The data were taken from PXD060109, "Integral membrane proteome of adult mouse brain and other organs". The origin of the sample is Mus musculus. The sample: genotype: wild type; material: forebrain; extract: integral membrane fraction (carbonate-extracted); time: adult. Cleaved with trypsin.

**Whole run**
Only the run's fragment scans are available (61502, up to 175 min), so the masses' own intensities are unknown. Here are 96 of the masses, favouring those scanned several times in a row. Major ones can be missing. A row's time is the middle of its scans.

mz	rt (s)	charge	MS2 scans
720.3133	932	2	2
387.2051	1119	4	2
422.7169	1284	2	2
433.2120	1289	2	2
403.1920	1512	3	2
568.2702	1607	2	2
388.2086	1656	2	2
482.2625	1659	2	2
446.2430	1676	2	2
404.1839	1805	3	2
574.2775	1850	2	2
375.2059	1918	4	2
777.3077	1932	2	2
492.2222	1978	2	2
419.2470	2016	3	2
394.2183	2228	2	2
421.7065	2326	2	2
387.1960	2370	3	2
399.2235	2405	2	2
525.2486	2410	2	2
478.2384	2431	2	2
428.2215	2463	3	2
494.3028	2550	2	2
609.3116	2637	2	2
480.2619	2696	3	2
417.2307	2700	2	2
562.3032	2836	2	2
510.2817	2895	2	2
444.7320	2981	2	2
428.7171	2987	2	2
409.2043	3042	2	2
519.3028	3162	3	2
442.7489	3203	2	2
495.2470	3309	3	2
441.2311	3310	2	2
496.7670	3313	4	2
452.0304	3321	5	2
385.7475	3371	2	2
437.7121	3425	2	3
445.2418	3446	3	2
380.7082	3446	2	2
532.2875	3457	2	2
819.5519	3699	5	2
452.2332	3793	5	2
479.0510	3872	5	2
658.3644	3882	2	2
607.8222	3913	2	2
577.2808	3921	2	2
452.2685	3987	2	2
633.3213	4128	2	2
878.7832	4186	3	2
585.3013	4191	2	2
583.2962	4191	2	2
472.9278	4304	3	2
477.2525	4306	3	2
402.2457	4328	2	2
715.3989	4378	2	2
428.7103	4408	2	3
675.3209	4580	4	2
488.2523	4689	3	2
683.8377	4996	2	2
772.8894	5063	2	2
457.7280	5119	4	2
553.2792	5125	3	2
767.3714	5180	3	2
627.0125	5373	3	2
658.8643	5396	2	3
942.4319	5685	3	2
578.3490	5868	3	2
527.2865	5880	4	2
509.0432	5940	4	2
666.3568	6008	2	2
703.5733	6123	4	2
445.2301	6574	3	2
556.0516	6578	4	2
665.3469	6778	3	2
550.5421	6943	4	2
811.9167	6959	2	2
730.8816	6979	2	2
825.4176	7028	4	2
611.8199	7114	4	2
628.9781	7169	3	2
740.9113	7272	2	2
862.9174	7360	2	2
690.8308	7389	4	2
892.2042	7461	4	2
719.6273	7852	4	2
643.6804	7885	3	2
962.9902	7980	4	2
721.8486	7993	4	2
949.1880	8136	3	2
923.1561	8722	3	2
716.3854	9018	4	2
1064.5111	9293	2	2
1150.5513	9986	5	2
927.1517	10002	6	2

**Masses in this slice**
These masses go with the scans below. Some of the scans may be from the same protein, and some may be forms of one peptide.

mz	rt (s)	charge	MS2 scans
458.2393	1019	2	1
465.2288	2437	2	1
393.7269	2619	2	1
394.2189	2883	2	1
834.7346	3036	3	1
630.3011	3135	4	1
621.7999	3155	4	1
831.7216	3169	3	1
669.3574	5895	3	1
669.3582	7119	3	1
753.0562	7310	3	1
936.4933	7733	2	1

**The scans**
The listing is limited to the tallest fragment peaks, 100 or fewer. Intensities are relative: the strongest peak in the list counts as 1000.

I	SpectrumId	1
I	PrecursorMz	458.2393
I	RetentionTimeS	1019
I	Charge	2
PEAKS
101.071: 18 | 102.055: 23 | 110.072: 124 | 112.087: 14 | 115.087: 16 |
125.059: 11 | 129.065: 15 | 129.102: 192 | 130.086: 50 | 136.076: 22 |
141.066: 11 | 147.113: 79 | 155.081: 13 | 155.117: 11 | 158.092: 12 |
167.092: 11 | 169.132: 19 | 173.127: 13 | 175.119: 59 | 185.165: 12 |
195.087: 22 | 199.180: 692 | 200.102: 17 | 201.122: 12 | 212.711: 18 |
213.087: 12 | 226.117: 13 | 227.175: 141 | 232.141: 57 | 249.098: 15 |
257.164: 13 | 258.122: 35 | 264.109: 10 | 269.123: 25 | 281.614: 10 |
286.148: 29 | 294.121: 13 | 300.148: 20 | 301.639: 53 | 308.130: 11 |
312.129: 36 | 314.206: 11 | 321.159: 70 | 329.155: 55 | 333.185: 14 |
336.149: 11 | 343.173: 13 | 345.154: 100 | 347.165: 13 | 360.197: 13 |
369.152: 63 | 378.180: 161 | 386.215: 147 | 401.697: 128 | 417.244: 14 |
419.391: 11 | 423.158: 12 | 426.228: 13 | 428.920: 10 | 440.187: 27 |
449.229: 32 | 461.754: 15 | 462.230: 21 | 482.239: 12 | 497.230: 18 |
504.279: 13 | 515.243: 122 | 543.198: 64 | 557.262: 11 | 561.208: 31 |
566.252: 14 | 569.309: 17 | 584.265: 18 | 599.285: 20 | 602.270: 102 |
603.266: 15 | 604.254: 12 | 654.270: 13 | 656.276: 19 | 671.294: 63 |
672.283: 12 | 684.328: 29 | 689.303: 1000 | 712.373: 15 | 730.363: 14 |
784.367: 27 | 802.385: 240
Matched peaks:
689.303 → y6
199.180 → a2
802.385 → y7
129.102 → y1-H2O
378.180 → y3
227.175 → b2
401.697 → y7 2+
110.072 → immonium H
515.243 → y4
602.270 → y5
345.154 → y6 2+
147.113 → y1
321.159 → y2
671.294 → y6-H2O
369.152 → int SSHG
301.639 → y5 2+
130.086 → y1-NH3
312.129 → int SSH
258.122 → y4 2+
449.229 → prec-H2O 2+
195.087 → int HG
497.230 → y4-H2O
584.265 → y5-H2O
173.127 → int IS-CO
294.121 → int SSH-H2O
201.122 → int IS
314.206 → b3
167.092 → int HG-CO
336.149 → y6-H2O 2+
Interpretation: IISSHGC[+71.0371]K (0.90)

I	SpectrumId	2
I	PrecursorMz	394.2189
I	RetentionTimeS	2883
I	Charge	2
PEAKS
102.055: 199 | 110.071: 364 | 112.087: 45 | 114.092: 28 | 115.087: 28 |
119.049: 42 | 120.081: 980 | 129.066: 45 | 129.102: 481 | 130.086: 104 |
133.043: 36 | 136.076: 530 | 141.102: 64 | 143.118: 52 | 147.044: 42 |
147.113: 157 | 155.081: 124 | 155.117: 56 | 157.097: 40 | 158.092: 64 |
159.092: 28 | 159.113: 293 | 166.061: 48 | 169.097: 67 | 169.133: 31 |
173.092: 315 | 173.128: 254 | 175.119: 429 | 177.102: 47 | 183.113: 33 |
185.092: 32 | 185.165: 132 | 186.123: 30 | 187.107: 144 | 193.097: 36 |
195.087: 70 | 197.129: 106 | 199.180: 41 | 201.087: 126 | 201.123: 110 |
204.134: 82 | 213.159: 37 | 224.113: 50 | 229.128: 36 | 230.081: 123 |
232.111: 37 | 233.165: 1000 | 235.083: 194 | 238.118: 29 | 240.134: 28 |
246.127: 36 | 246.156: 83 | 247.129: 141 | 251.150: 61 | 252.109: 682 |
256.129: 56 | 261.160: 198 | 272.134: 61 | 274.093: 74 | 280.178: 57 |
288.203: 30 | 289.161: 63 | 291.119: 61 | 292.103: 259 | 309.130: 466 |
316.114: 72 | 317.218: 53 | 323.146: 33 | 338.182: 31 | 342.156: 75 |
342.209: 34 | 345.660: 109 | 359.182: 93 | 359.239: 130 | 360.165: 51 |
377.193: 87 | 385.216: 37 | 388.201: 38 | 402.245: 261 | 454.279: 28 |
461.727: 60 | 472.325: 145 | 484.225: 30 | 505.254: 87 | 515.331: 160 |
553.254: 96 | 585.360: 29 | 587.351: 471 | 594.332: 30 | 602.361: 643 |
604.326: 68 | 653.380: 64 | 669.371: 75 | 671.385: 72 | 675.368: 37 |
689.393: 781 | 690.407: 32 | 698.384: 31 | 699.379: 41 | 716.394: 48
Matched peaks:
587.351 → y5
175.119 → y1
173.092 → a2
472.325 → y4
359.239 → y3
201.087 → b2
246.156 → y2
316.114 → b3
158.092 → y1-NH3
716.394 → y6
112.087 → immonium R-NH3
385.216 → prec-H2O 2+
229.128 → y2-NH3
698.384 → y6-H2O
Interpretation: AQ[+0.9840]DILAR (0.90)

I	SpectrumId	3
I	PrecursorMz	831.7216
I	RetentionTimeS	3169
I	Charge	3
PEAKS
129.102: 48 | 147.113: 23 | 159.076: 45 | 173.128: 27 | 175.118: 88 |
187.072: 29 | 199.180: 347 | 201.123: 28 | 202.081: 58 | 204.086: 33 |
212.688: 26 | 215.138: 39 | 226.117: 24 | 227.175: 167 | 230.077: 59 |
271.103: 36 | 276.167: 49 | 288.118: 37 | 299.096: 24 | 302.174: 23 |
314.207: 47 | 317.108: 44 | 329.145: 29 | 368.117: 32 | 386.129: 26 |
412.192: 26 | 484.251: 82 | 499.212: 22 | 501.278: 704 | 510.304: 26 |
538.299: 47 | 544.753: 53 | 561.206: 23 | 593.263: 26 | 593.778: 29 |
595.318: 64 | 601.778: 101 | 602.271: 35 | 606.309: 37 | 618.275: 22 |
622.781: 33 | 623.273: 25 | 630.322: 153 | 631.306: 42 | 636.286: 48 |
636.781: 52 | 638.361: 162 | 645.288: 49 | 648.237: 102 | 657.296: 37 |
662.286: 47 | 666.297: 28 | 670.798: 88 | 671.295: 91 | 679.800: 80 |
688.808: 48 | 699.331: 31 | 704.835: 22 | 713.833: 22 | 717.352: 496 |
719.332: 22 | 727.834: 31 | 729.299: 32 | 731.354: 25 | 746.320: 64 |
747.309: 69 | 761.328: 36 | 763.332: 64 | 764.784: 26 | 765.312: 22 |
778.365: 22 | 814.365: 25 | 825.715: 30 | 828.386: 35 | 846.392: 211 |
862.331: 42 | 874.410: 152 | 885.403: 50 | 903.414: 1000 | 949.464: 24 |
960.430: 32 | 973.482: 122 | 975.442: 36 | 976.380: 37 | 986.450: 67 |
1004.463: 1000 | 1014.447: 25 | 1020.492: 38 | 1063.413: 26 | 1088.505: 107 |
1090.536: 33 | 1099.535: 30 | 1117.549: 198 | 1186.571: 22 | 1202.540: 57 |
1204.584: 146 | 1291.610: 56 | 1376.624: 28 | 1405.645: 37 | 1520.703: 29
Matched peaks:
1004.463 → y9
903.414 → y8
501.278 → y4
717.352 → y6
199.180 → a2
846.392 → y7
1117.549 → y10
227.175 → b2
630.322 → y5
874.410 → b8
1204.584 → y11
973.482 → b9
1088.505 → b10
601.778 → b11 2+
175.118 → y1
484.251 → y4-NH3
679.800 → b13-H2O 2+
986.450 → y9-H2O
746.320 → b7
595.318 → b6
230.077 → int DN
202.081 → int NS
1202.540 → b11
1291.610 → y12
544.753 → b10 2+
636.781 → b12-NH3 2+
885.403 → y8-H2O
645.288 → b12 2+
276.167 → y2
688.808 → b13 2+
636.286 → b12-H2O 2+
314.207 → b3
538.299 → b5
159.076 → int TG
317.108 → int DNS
215.138 → int LT
288.118 → int TGE
1405.645 → y13
828.386 → y7-H2O
699.331 → y6-H2O
825.715 → prec-H2O 3+
1099.535 → y10-H2O
329.145 → int VDN
187.072 → int GE
201.123 → int IS
1376.624 → b13
173.128 → int IS-CO
510.304 → a5
593.263 → b11-NH3 2+
226.117 → int PQ
299.096 → int DNS-H2O
1186.571 → y11-H2O
Interpretation: IISSHGC[+47.9847]KVDNSSLTGESEPQTR (0.70)

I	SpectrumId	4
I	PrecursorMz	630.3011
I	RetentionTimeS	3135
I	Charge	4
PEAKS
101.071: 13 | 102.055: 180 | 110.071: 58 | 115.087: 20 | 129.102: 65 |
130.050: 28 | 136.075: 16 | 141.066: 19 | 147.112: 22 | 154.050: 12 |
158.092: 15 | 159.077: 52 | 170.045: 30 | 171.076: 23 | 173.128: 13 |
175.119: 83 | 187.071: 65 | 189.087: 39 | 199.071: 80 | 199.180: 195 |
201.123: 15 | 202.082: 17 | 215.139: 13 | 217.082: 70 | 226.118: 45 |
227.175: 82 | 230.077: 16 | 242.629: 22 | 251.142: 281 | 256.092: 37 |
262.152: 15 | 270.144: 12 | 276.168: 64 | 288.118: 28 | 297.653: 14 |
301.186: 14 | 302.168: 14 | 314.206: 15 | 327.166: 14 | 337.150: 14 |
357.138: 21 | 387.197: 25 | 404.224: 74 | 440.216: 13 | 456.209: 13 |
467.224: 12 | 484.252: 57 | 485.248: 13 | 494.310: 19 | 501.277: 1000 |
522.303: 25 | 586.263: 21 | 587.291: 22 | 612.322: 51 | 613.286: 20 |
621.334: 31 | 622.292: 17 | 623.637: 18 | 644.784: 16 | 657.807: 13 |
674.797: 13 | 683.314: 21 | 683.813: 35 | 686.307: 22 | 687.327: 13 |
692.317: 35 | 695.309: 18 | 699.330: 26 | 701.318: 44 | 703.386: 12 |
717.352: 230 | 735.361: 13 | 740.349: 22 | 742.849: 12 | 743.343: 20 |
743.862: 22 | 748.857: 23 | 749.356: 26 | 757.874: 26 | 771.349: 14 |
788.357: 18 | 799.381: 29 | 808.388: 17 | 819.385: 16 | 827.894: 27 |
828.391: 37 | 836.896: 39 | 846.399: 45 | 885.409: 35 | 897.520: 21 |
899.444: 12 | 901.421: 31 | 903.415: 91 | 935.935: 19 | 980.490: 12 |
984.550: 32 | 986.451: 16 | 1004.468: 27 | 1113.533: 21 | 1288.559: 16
Matched peaks:
501.277 → y4
251.142 → y4 2+
717.352 → y6
199.180 → a2
102.055 → immonium E
903.415 → y8
175.119 → y1
227.175 → b2
199.071 → int ES-H2O
404.224 → y3
217.082 → int ES
187.071 → int GE
276.168 → y2
110.071 → immonium H
484.252 → y4-NH3
159.077 → int TG
226.118 → int PQ
846.399 → y7
701.318 → b13 2+
189.087 → int ES-CO
836.896 → b16 2+
828.391 → y7-H2O
692.317 → b13-H2O 2+
885.409 → y8-H2O
901.421 → b17 2+
799.381 → b15-H2O 2+
288.118 → int TGE
1004.468 → y9
827.894 → b16-H2O 2+
749.356 → b14-NH3 2+
757.874 → b14 2+
387.197 → y3-NH3
748.857 → b14-H2O 2+
242.629 → y4-NH3 2+
1113.533 → b10
613.286 → y5-NH3
935.935 → b18-H2O 2+
141.066 → int TG-H2O
808.388 → b15 2+
202.082 → int NS
986.451 → y9-H2O
230.077 → int DN
314.206 → b3
201.123 → int IS
158.092 → y1-NH3
327.166 → int PQT
302.168 → int SLT
771.349 → b7
101.071 → immonium Q
657.807 → b12 2+
215.139 → int LT
173.128 → int IS-CO
456.209 → int EPQT
980.490 → b9-H2O
899.444 → b8
Interpretation: IISSH[+15.9949]GC[+57.0215]KVDNSSLTGESEPQTR (0.70)

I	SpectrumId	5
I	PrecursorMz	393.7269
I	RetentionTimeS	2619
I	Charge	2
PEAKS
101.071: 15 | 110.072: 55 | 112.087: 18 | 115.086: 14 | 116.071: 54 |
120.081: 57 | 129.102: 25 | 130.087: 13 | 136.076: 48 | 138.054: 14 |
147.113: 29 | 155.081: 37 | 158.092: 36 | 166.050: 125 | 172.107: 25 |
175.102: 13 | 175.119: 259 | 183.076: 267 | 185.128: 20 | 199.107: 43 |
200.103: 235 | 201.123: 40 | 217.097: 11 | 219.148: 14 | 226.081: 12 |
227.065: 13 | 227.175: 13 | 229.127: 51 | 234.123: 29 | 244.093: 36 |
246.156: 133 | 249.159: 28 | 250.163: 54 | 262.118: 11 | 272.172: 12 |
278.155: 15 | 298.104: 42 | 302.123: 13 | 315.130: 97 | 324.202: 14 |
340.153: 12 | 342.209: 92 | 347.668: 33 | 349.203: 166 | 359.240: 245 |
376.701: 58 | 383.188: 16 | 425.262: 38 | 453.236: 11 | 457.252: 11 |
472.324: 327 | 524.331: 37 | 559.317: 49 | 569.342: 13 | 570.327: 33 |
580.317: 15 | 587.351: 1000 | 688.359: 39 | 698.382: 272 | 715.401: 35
Against scan 2, the neutral mass is about 0.98 Da lighter. Shared peaks include that scan's y1, y2, y3, y4 and y5. Shifted by that mass: that scan's b2 to 200.103, b3 to 315.130.
Matched peaks:
587.351 → y5
472.324 → y4
698.382 → y6-NH3
183.076 → b2-NH3
175.119 → y1
359.240 → y3
200.103 → b2
349.203 → y6-H2O 2+
246.156 → y2
315.130 → b3
342.209 → y3-NH3
229.127 → y2-NH3
298.104 → b3-NH3
158.092 → y1-NH3
244.093 → int QD
570.327 → y5-NH3
172.107 → a2
185.128 → int LA
112.087 → immonium R-NH3
101.071 → immonium Q
227.175 → int IL
569.342 → y5-H2O
Interpretation: AQDILAR (0.99)

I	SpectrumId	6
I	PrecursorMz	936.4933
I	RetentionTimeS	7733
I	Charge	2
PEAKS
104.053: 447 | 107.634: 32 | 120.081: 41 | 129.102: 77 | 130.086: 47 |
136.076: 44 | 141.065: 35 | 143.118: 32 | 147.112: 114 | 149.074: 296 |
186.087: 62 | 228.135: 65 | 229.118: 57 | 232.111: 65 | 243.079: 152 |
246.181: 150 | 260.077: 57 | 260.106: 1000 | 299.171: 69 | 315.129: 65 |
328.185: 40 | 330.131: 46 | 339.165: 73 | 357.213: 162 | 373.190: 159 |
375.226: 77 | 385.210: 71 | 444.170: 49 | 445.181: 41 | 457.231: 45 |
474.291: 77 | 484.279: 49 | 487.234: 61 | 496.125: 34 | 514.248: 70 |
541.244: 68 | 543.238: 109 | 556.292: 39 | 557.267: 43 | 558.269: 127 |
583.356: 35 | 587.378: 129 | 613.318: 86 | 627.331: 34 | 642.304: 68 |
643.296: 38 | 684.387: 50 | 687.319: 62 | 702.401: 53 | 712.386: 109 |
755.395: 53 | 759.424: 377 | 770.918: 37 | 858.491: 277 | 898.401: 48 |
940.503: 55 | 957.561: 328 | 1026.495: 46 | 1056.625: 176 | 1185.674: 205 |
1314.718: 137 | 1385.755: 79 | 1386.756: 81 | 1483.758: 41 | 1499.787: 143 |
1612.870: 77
Matched peaks:
260.106 → b2
104.053 → immonium M
759.424 → y7
957.561 → y9
858.491 → y8
1185.674 → y11
1056.625 → y10
357.213 → y3-H2O
373.190 → b3
243.079 → b2-NH3
246.181 → y2
1499.787 → y14
1314.718 → y12
587.378 → y5
558.269 → b5
147.112 → y1
1386.756 → y13 isotope
1385.755 → y13
1612.870 → y15
474.291 → y4
375.226 → y3
129.102 → y1-H2O
385.210 → int VGDL
299.171 → int INA
541.244 → b5-NH3
232.111 → a2
315.129 → int NAE
228.135 → int IN
687.319 → b6
186.087 → int NA
487.234 → b4
229.118 → int EV
702.401 → y6
684.387 → y6-H2O
444.170 → int NAEE
898.401 → b8-NH3
130.086 → y1-NH3
330.131 → int AEE
457.231 → int EEVV
328.185 → int EVV
Interpretation: MQINAEEVVVGDLVEVK (0.99)

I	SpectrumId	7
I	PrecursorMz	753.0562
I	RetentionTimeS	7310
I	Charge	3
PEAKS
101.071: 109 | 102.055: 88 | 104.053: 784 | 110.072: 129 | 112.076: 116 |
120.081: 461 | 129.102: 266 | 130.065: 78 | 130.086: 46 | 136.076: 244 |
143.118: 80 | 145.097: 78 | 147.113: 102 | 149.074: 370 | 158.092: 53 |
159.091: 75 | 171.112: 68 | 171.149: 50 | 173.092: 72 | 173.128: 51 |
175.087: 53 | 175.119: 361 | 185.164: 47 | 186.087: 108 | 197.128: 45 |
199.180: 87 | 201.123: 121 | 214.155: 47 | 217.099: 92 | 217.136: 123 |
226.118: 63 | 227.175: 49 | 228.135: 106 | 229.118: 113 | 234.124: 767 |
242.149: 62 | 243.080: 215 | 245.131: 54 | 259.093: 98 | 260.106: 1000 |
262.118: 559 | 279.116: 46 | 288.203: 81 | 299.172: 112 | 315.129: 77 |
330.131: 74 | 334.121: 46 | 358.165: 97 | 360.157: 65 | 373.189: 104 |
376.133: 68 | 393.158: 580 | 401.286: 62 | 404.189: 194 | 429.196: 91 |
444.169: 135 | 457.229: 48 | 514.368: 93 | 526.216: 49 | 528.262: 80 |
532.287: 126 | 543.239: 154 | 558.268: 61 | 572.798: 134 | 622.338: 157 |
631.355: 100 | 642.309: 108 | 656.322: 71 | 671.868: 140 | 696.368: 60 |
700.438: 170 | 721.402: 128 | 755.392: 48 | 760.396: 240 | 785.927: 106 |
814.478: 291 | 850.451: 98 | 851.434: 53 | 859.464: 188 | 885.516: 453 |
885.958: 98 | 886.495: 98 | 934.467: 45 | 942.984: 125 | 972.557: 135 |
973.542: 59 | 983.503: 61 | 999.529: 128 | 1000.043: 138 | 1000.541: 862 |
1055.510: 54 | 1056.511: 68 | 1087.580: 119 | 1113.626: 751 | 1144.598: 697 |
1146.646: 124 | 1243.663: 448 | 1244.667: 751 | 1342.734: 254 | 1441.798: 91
Against scan 6, this peptide measures about 385.17 Da heavier. The peaks in common include scan 6's b2, b3 and b5. Moved by the same mass: scan 6's y1 to 532.287 (y5 here), y2 to 631.355 (y6 here), y3 to 760.396 (y7 here), y4 to 859.464 (y8 here), y5 to 972.557 (y9 here).
Matched peaks:
260.106 → b2
104.053 → immonium M
1144.598 → y11
1243.663 → y12
175.119 → y1
1342.734 → y13
760.396 → y7
243.080 → b2-NH3
404.189 → y4
859.464 → y8
622.338 → y12 2+
671.868 → y13 2+
444.169 → int NAEE
972.557 → y9
572.798 → y11 2+
999.529 → y19 2+
721.402 → y14 2+
532.287 → y5
942.984 → y18 2+
1087.580 → y10
299.172 → int INA
101.071 → immonium Q
785.927 → y15 2+
373.189 → b3
631.355 → y6
885.958 → y17 2+
850.451 → y16 2+
429.196 → int AEEV
1441.798 → y14
102.055 → immonium E
315.129 → int NAE
330.131 → int AEE
558.268 → b5
158.092 → y1-NH3
457.229 → int EEVV
934.467 → y18-NH3 2+
Interpretation: MQINAEEVVVGDLVEVKGGDR (0.99)

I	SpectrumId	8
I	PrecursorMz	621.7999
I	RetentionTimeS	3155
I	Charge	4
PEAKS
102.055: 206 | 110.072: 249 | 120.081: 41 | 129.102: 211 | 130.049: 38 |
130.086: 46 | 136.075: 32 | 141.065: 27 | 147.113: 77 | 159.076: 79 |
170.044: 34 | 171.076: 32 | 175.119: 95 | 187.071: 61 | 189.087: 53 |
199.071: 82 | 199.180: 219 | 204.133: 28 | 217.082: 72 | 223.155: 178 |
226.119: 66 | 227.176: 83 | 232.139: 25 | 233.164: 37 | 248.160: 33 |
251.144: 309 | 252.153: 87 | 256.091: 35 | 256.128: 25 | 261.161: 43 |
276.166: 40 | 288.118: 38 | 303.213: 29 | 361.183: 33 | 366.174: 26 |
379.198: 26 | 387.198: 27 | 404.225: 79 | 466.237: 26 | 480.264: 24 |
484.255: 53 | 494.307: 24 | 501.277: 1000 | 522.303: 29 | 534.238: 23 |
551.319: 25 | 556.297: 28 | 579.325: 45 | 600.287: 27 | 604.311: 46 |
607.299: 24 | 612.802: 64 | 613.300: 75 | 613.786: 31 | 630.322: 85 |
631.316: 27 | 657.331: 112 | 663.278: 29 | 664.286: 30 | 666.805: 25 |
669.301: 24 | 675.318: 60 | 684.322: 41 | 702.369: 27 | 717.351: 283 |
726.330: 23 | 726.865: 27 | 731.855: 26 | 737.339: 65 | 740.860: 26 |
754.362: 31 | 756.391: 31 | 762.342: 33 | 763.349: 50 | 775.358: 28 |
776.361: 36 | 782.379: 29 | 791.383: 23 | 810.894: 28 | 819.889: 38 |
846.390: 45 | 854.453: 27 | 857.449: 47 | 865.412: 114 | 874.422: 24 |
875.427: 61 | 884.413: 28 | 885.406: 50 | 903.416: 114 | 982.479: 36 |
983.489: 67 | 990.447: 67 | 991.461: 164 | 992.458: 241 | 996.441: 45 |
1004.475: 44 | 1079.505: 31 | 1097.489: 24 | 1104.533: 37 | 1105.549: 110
Matched peaks:
501.277 → y4
251.144 → y4 2+
717.351 → y6
110.072 → immonium H
992.458 → b19 2+
199.180 → a2
102.055 → immonium E
865.412 → y16-H2O 2+
903.416 → y8
175.119 → y1
630.322 → y5
227.176 → b2
199.071 → int ES-H2O
404.225 → y3
159.076 → int TG
613.300 → y5-NH3
217.082 → int ES
226.119 → int PQ
737.339 → b7
875.427 → b17-H2O 2+
187.071 → int GE
675.318 → b13-H2O 2+
484.255 → y4-NH3
189.087 → int ES-CO
885.406 → y8-H2O
846.390 → y7
1004.475 → y9
684.322 → b13 2+
276.166 → y2
819.889 → b16 2+
288.118 → int TGE
782.379 → b15-H2O 2+
810.894 → b16-H2O 2+
884.413 → b17 2+
387.198 → y3-NH3
141.065 → int TG-H2O
731.855 → b14-H2O 2+
740.860 → b14 2+
874.422 → y16 2+
791.383 → b15 2+
Interpretation: IISS[-18.0106]HGC[+57.0215]KVDNSSLTGESEPQTR (0.35); else IIS[-18.0106]SHGC[+57.0215]KVDNSSLTGESEPQTR (0.35); else IISSHGC[+57.0215]KVD[-18.0106]NSSLTGESEPQTR (0.05)
Too few site-determining ions to place the modification firmly.

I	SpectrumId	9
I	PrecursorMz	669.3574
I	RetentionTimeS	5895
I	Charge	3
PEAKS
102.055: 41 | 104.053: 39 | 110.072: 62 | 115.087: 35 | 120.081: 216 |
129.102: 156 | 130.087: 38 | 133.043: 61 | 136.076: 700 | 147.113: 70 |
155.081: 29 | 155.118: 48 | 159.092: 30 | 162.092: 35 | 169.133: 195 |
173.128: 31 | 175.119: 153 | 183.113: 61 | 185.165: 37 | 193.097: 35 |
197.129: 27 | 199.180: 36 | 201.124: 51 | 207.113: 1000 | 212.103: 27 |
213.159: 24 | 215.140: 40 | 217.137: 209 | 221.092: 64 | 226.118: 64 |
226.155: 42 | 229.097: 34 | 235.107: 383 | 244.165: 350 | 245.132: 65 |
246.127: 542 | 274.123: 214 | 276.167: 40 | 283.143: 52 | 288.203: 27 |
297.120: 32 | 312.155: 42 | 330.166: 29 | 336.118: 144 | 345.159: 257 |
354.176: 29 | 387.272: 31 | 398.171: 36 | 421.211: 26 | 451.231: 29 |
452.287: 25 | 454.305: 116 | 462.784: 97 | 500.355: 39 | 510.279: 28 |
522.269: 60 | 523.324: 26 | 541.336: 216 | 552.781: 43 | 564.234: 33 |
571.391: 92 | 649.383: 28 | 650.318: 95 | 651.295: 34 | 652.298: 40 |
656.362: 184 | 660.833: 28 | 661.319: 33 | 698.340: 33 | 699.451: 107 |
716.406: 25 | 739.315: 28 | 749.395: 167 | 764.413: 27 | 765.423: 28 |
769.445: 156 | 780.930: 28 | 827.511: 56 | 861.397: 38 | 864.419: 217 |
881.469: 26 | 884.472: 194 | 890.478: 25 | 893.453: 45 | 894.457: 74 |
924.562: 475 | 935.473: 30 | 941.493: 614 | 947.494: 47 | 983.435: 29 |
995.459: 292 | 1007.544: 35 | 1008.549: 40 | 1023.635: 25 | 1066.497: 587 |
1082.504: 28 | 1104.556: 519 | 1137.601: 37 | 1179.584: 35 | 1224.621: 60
Matched peaks:
924.562 → y8
120.081 → immonium F
217.137 → a2
175.119 → y1
699.451 → y6
462.784 → y8 2+
571.391 → y5
245.132 → b2
827.511 → y7
104.053 → immonium M
500.355 → y4
387.272 → y3
983.435 → b8
1082.504 → b9
288.203 → y2
881.469 → y15 2+
1023.635 → y9
Interpretation: IMDSFKNM[+15.9949]VPQQALVIR (0.99)
Looks chimeric with: SFYGDLDSPLPK/2 at m/z 669.83, with y1 147.113, b2 235.107, y2 244.165, b3 398.171, y4 454.305, y5 541.336, y6 656.362, y7 769.445, y8 884.472, y9 941.493, y10 1104.556

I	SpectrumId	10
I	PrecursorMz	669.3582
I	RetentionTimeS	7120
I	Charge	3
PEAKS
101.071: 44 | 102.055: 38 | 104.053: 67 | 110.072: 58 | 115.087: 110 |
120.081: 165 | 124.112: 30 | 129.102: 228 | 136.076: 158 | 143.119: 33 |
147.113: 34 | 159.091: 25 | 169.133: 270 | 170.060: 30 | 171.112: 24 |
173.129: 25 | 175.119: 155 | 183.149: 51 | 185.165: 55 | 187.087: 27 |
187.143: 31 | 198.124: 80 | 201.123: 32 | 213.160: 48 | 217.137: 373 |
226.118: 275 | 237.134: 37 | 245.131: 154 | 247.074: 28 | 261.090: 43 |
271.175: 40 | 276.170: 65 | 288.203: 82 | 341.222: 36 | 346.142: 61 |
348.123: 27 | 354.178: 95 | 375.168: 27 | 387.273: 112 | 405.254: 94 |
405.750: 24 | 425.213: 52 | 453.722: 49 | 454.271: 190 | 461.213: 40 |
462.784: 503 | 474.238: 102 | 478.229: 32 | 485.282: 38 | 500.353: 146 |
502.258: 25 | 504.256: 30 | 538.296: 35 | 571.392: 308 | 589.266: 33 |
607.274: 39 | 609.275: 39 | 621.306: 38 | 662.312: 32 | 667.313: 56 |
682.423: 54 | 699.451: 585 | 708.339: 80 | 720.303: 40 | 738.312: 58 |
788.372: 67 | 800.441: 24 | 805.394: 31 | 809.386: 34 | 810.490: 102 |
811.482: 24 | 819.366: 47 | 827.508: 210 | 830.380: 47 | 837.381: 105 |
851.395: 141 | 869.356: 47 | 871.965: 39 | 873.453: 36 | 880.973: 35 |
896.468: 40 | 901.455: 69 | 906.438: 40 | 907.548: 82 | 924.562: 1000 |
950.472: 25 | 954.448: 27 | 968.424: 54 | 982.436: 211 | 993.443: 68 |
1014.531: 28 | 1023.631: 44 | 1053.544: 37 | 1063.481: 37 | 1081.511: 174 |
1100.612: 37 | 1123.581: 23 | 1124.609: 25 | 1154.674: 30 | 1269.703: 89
Same precursor as scan 9, but 20 min later. Shared peaks include scan 9's y3, y4, y5, y6, y7, y8, y8 2+ and y9.
Matched peaks:
924.562 → y8
699.451 → y6
462.784 → y8 2+
217.137 → a2
571.392 → y5
226.118 → int PQ
827.508 → y7
454.271 → y8-NH3 2+
120.081 → immonium F
175.119 → y1
245.131 → b2
500.353 → y4
387.273 → y3
810.490 → y7-NH3
354.178 → int PQQ
288.203 → y2
198.124 → int PQ-CO
104.053 → immonium M
276.170 → int FK
185.165 → int LV-CO
682.423 → y6-NH3
425.213 → int PQQA
213.160 → int LV
819.366 → b7-NH3
1023.631 → y9
101.071 → immonium Q
271.175 → y2-NH3
538.296 → int PQQAL
478.229 → int DSFK
247.074 → int MD
Interpretation: IMDSFKNM[+15.9949]VPQQALVIR (0.98)
Looks chimeric with: NRPSFDAILYYYQSGGR/3 at m/z 669.66, with y6 667.313, b7 788.372, y7 830.380, b8 901.455, y8 993.443, b9 1014.531

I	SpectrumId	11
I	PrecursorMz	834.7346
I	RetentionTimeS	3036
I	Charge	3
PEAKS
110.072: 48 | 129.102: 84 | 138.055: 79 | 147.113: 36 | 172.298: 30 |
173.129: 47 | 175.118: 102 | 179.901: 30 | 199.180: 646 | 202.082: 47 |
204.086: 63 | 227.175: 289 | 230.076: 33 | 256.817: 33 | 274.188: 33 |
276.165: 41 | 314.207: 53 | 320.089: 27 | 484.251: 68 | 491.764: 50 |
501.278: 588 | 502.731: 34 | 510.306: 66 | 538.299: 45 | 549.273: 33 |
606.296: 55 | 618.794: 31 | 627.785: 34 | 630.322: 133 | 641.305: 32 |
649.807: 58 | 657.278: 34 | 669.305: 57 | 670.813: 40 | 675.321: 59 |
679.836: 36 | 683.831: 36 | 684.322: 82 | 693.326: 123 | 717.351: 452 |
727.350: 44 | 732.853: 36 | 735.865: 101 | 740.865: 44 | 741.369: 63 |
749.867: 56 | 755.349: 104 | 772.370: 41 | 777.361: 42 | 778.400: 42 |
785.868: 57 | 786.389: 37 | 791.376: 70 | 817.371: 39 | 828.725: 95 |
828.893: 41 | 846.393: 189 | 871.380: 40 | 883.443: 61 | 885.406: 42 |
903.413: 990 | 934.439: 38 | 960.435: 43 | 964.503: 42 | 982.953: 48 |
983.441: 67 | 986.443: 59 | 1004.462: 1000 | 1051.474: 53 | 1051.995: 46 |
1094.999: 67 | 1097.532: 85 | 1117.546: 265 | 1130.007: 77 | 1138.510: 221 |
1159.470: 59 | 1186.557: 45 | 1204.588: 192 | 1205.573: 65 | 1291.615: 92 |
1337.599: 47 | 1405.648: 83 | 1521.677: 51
Against scan 1, the neutral mass is about 1586.72 Da heavier. The peaks in common include that scan's b2 and b3. Moved by the same mass, divided by the ion's charge: that scan's y4 2+ to 1051.474 (y19 2+ here), y5 2+ to 1094.999 (y20 2+ here), y6 2+ to 1138.510 (y21 2+ here).
Matched peaks:
1004.462 → y9
903.413 → y8
199.180 → a2
501.278 → y4
717.351 → y6
227.175 → b2
1117.546 → y10
1138.510 → y21 2+
1204.588 → y11
846.393 → y7
630.322 → y5
693.326 → b13 2+
755.349 → b7
175.118 → y1
828.725 → prec-H2O 3+
1291.615 → y12
1097.532 → b10
1405.648 → y13
684.322 → b13-H2O 2+
1130.007 → y21-NH3 2+
791.376 → b15-H2O 2+
484.251 → y4-NH3
1094.999 → y20 2+
510.306 → a5
741.369 → b14-H2O 2+ isotope
883.443 → b8
986.443 → y9-H2O
649.807 → b12 2+
749.867 → b14 2+
606.296 → b11 2+
314.207 → b3
1051.474 → y19 2+
491.764 → b9 2+
110.072 → immonium H
982.953 → y18 2+
202.082 → int NS
1186.557 → y11-H2O
538.299 → b5
727.350 → a7
740.865 → b14-H2O 2+
964.503 → b9-H2O
885.406 → y8-H2O
828.893 → b16 2+
276.165 → y2
502.731 → y9 2+
230.076 → int DN
549.273 → b10 2+
641.305 → b12-NH3 2+
Interpretation: IISSHGC[+57.0215]KVDNSSLTGESEPQTR (0.99)

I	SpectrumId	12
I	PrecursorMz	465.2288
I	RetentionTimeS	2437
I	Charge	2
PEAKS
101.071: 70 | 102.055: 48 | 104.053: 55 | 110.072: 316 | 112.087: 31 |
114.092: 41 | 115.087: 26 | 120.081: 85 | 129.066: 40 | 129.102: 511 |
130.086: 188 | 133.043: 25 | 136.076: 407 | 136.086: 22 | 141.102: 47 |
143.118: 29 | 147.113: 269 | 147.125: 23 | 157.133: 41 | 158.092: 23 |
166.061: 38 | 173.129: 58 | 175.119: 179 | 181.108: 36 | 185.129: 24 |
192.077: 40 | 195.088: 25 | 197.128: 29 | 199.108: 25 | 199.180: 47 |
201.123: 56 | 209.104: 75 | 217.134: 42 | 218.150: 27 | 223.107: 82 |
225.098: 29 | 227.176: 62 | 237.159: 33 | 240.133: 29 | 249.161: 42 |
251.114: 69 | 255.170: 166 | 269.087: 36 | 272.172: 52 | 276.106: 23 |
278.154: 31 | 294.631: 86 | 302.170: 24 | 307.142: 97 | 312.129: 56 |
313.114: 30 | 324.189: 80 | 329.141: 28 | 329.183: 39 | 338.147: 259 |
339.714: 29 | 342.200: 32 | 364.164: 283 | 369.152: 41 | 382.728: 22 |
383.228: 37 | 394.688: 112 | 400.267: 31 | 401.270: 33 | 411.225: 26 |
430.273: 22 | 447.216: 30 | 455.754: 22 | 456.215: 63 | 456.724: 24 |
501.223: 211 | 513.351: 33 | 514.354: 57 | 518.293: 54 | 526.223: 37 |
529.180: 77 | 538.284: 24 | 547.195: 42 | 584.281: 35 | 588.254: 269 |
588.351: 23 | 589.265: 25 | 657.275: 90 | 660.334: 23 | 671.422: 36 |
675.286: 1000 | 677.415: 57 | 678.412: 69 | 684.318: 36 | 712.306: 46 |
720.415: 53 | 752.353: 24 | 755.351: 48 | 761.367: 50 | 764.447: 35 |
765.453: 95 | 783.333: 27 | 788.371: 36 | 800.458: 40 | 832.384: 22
Matched peaks:
675.286 → y6
129.102 → y1-H2O
110.072 → immonium H
364.164 → y3
588.254 → y5
147.113 → y1
338.147 → y6 2+
501.223 → y4
130.086 → y1-NH3
255.170 → b2
394.688 → y7 2+
307.142 → y2
657.275 → y6-H2O
294.631 → y5 2+
324.189 → b3-H2O
251.114 → y4 2+
227.176 → a2
173.129 → int IS-CO
312.129 → int SSH
201.123 → int IS
114.092 → a1
369.152 → int SSHG
788.371 → y7
237.159 → b2-H2O
342.200 → b3
225.098 → int SH
329.141 → y6-H2O 2+
411.225 → b4-H2O
133.043 → immonium C(cam)
195.088 → int HG
Interpretation: [+27.9949]-IISSHGC[+57.0215]K (0.85)

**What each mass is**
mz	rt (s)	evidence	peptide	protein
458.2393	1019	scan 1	IISSHGC[+71.0371]K	Atp1a2
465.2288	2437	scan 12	[+27.9949]-IISSHGC[+57.0215]K	Atp1a2
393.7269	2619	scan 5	AQDILAR	Atp1a2
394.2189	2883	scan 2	AQ[+0.9840]DILAR	Atp1a2
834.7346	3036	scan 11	IISSHGC[+57.0215]KVDNSSLTGESEPQTR	Atp1a2
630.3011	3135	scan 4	IISSH[+15.9949]GC[+57.0215]KVDNSSLTGESEPQTR (uncertain)	Atp1a2, if the peptide is right
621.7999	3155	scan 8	IISS[-18.0106]HGC[+57.0215]KVDNSSLTGESEPQTR (only a guess)	Atp1a2, if the peptide is right
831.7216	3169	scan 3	IISSHGC[+47.9847]KVDNSSLTGESEPQTR (uncertain)	Atp1a2, if the peptide is right
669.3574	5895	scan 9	IMDSFKNM[+15.9949]VPQQALVIR	Atp1a2
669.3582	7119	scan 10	IMDSFKNM[+15.9949]VPQQALVIR	Atp1a2
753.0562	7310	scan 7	MQINAEEVVVGDLVEVKGGDR	Atp1a2
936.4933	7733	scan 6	MQINAEEVVVGDLVEVK	Atp1a2

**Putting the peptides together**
- Scans 1, 2, 5, 6, 7, 9, 10, 11 and 12: 6 peptides of Sodium/potassium-transporting ATPase subunit alpha-2 (Atp1a2, Q6PIE5). These scans cover residues 66-72, 155-171, 176-196 and 203-225 of its 1020 residues. Scans 3, 4 and 8 may belong here too.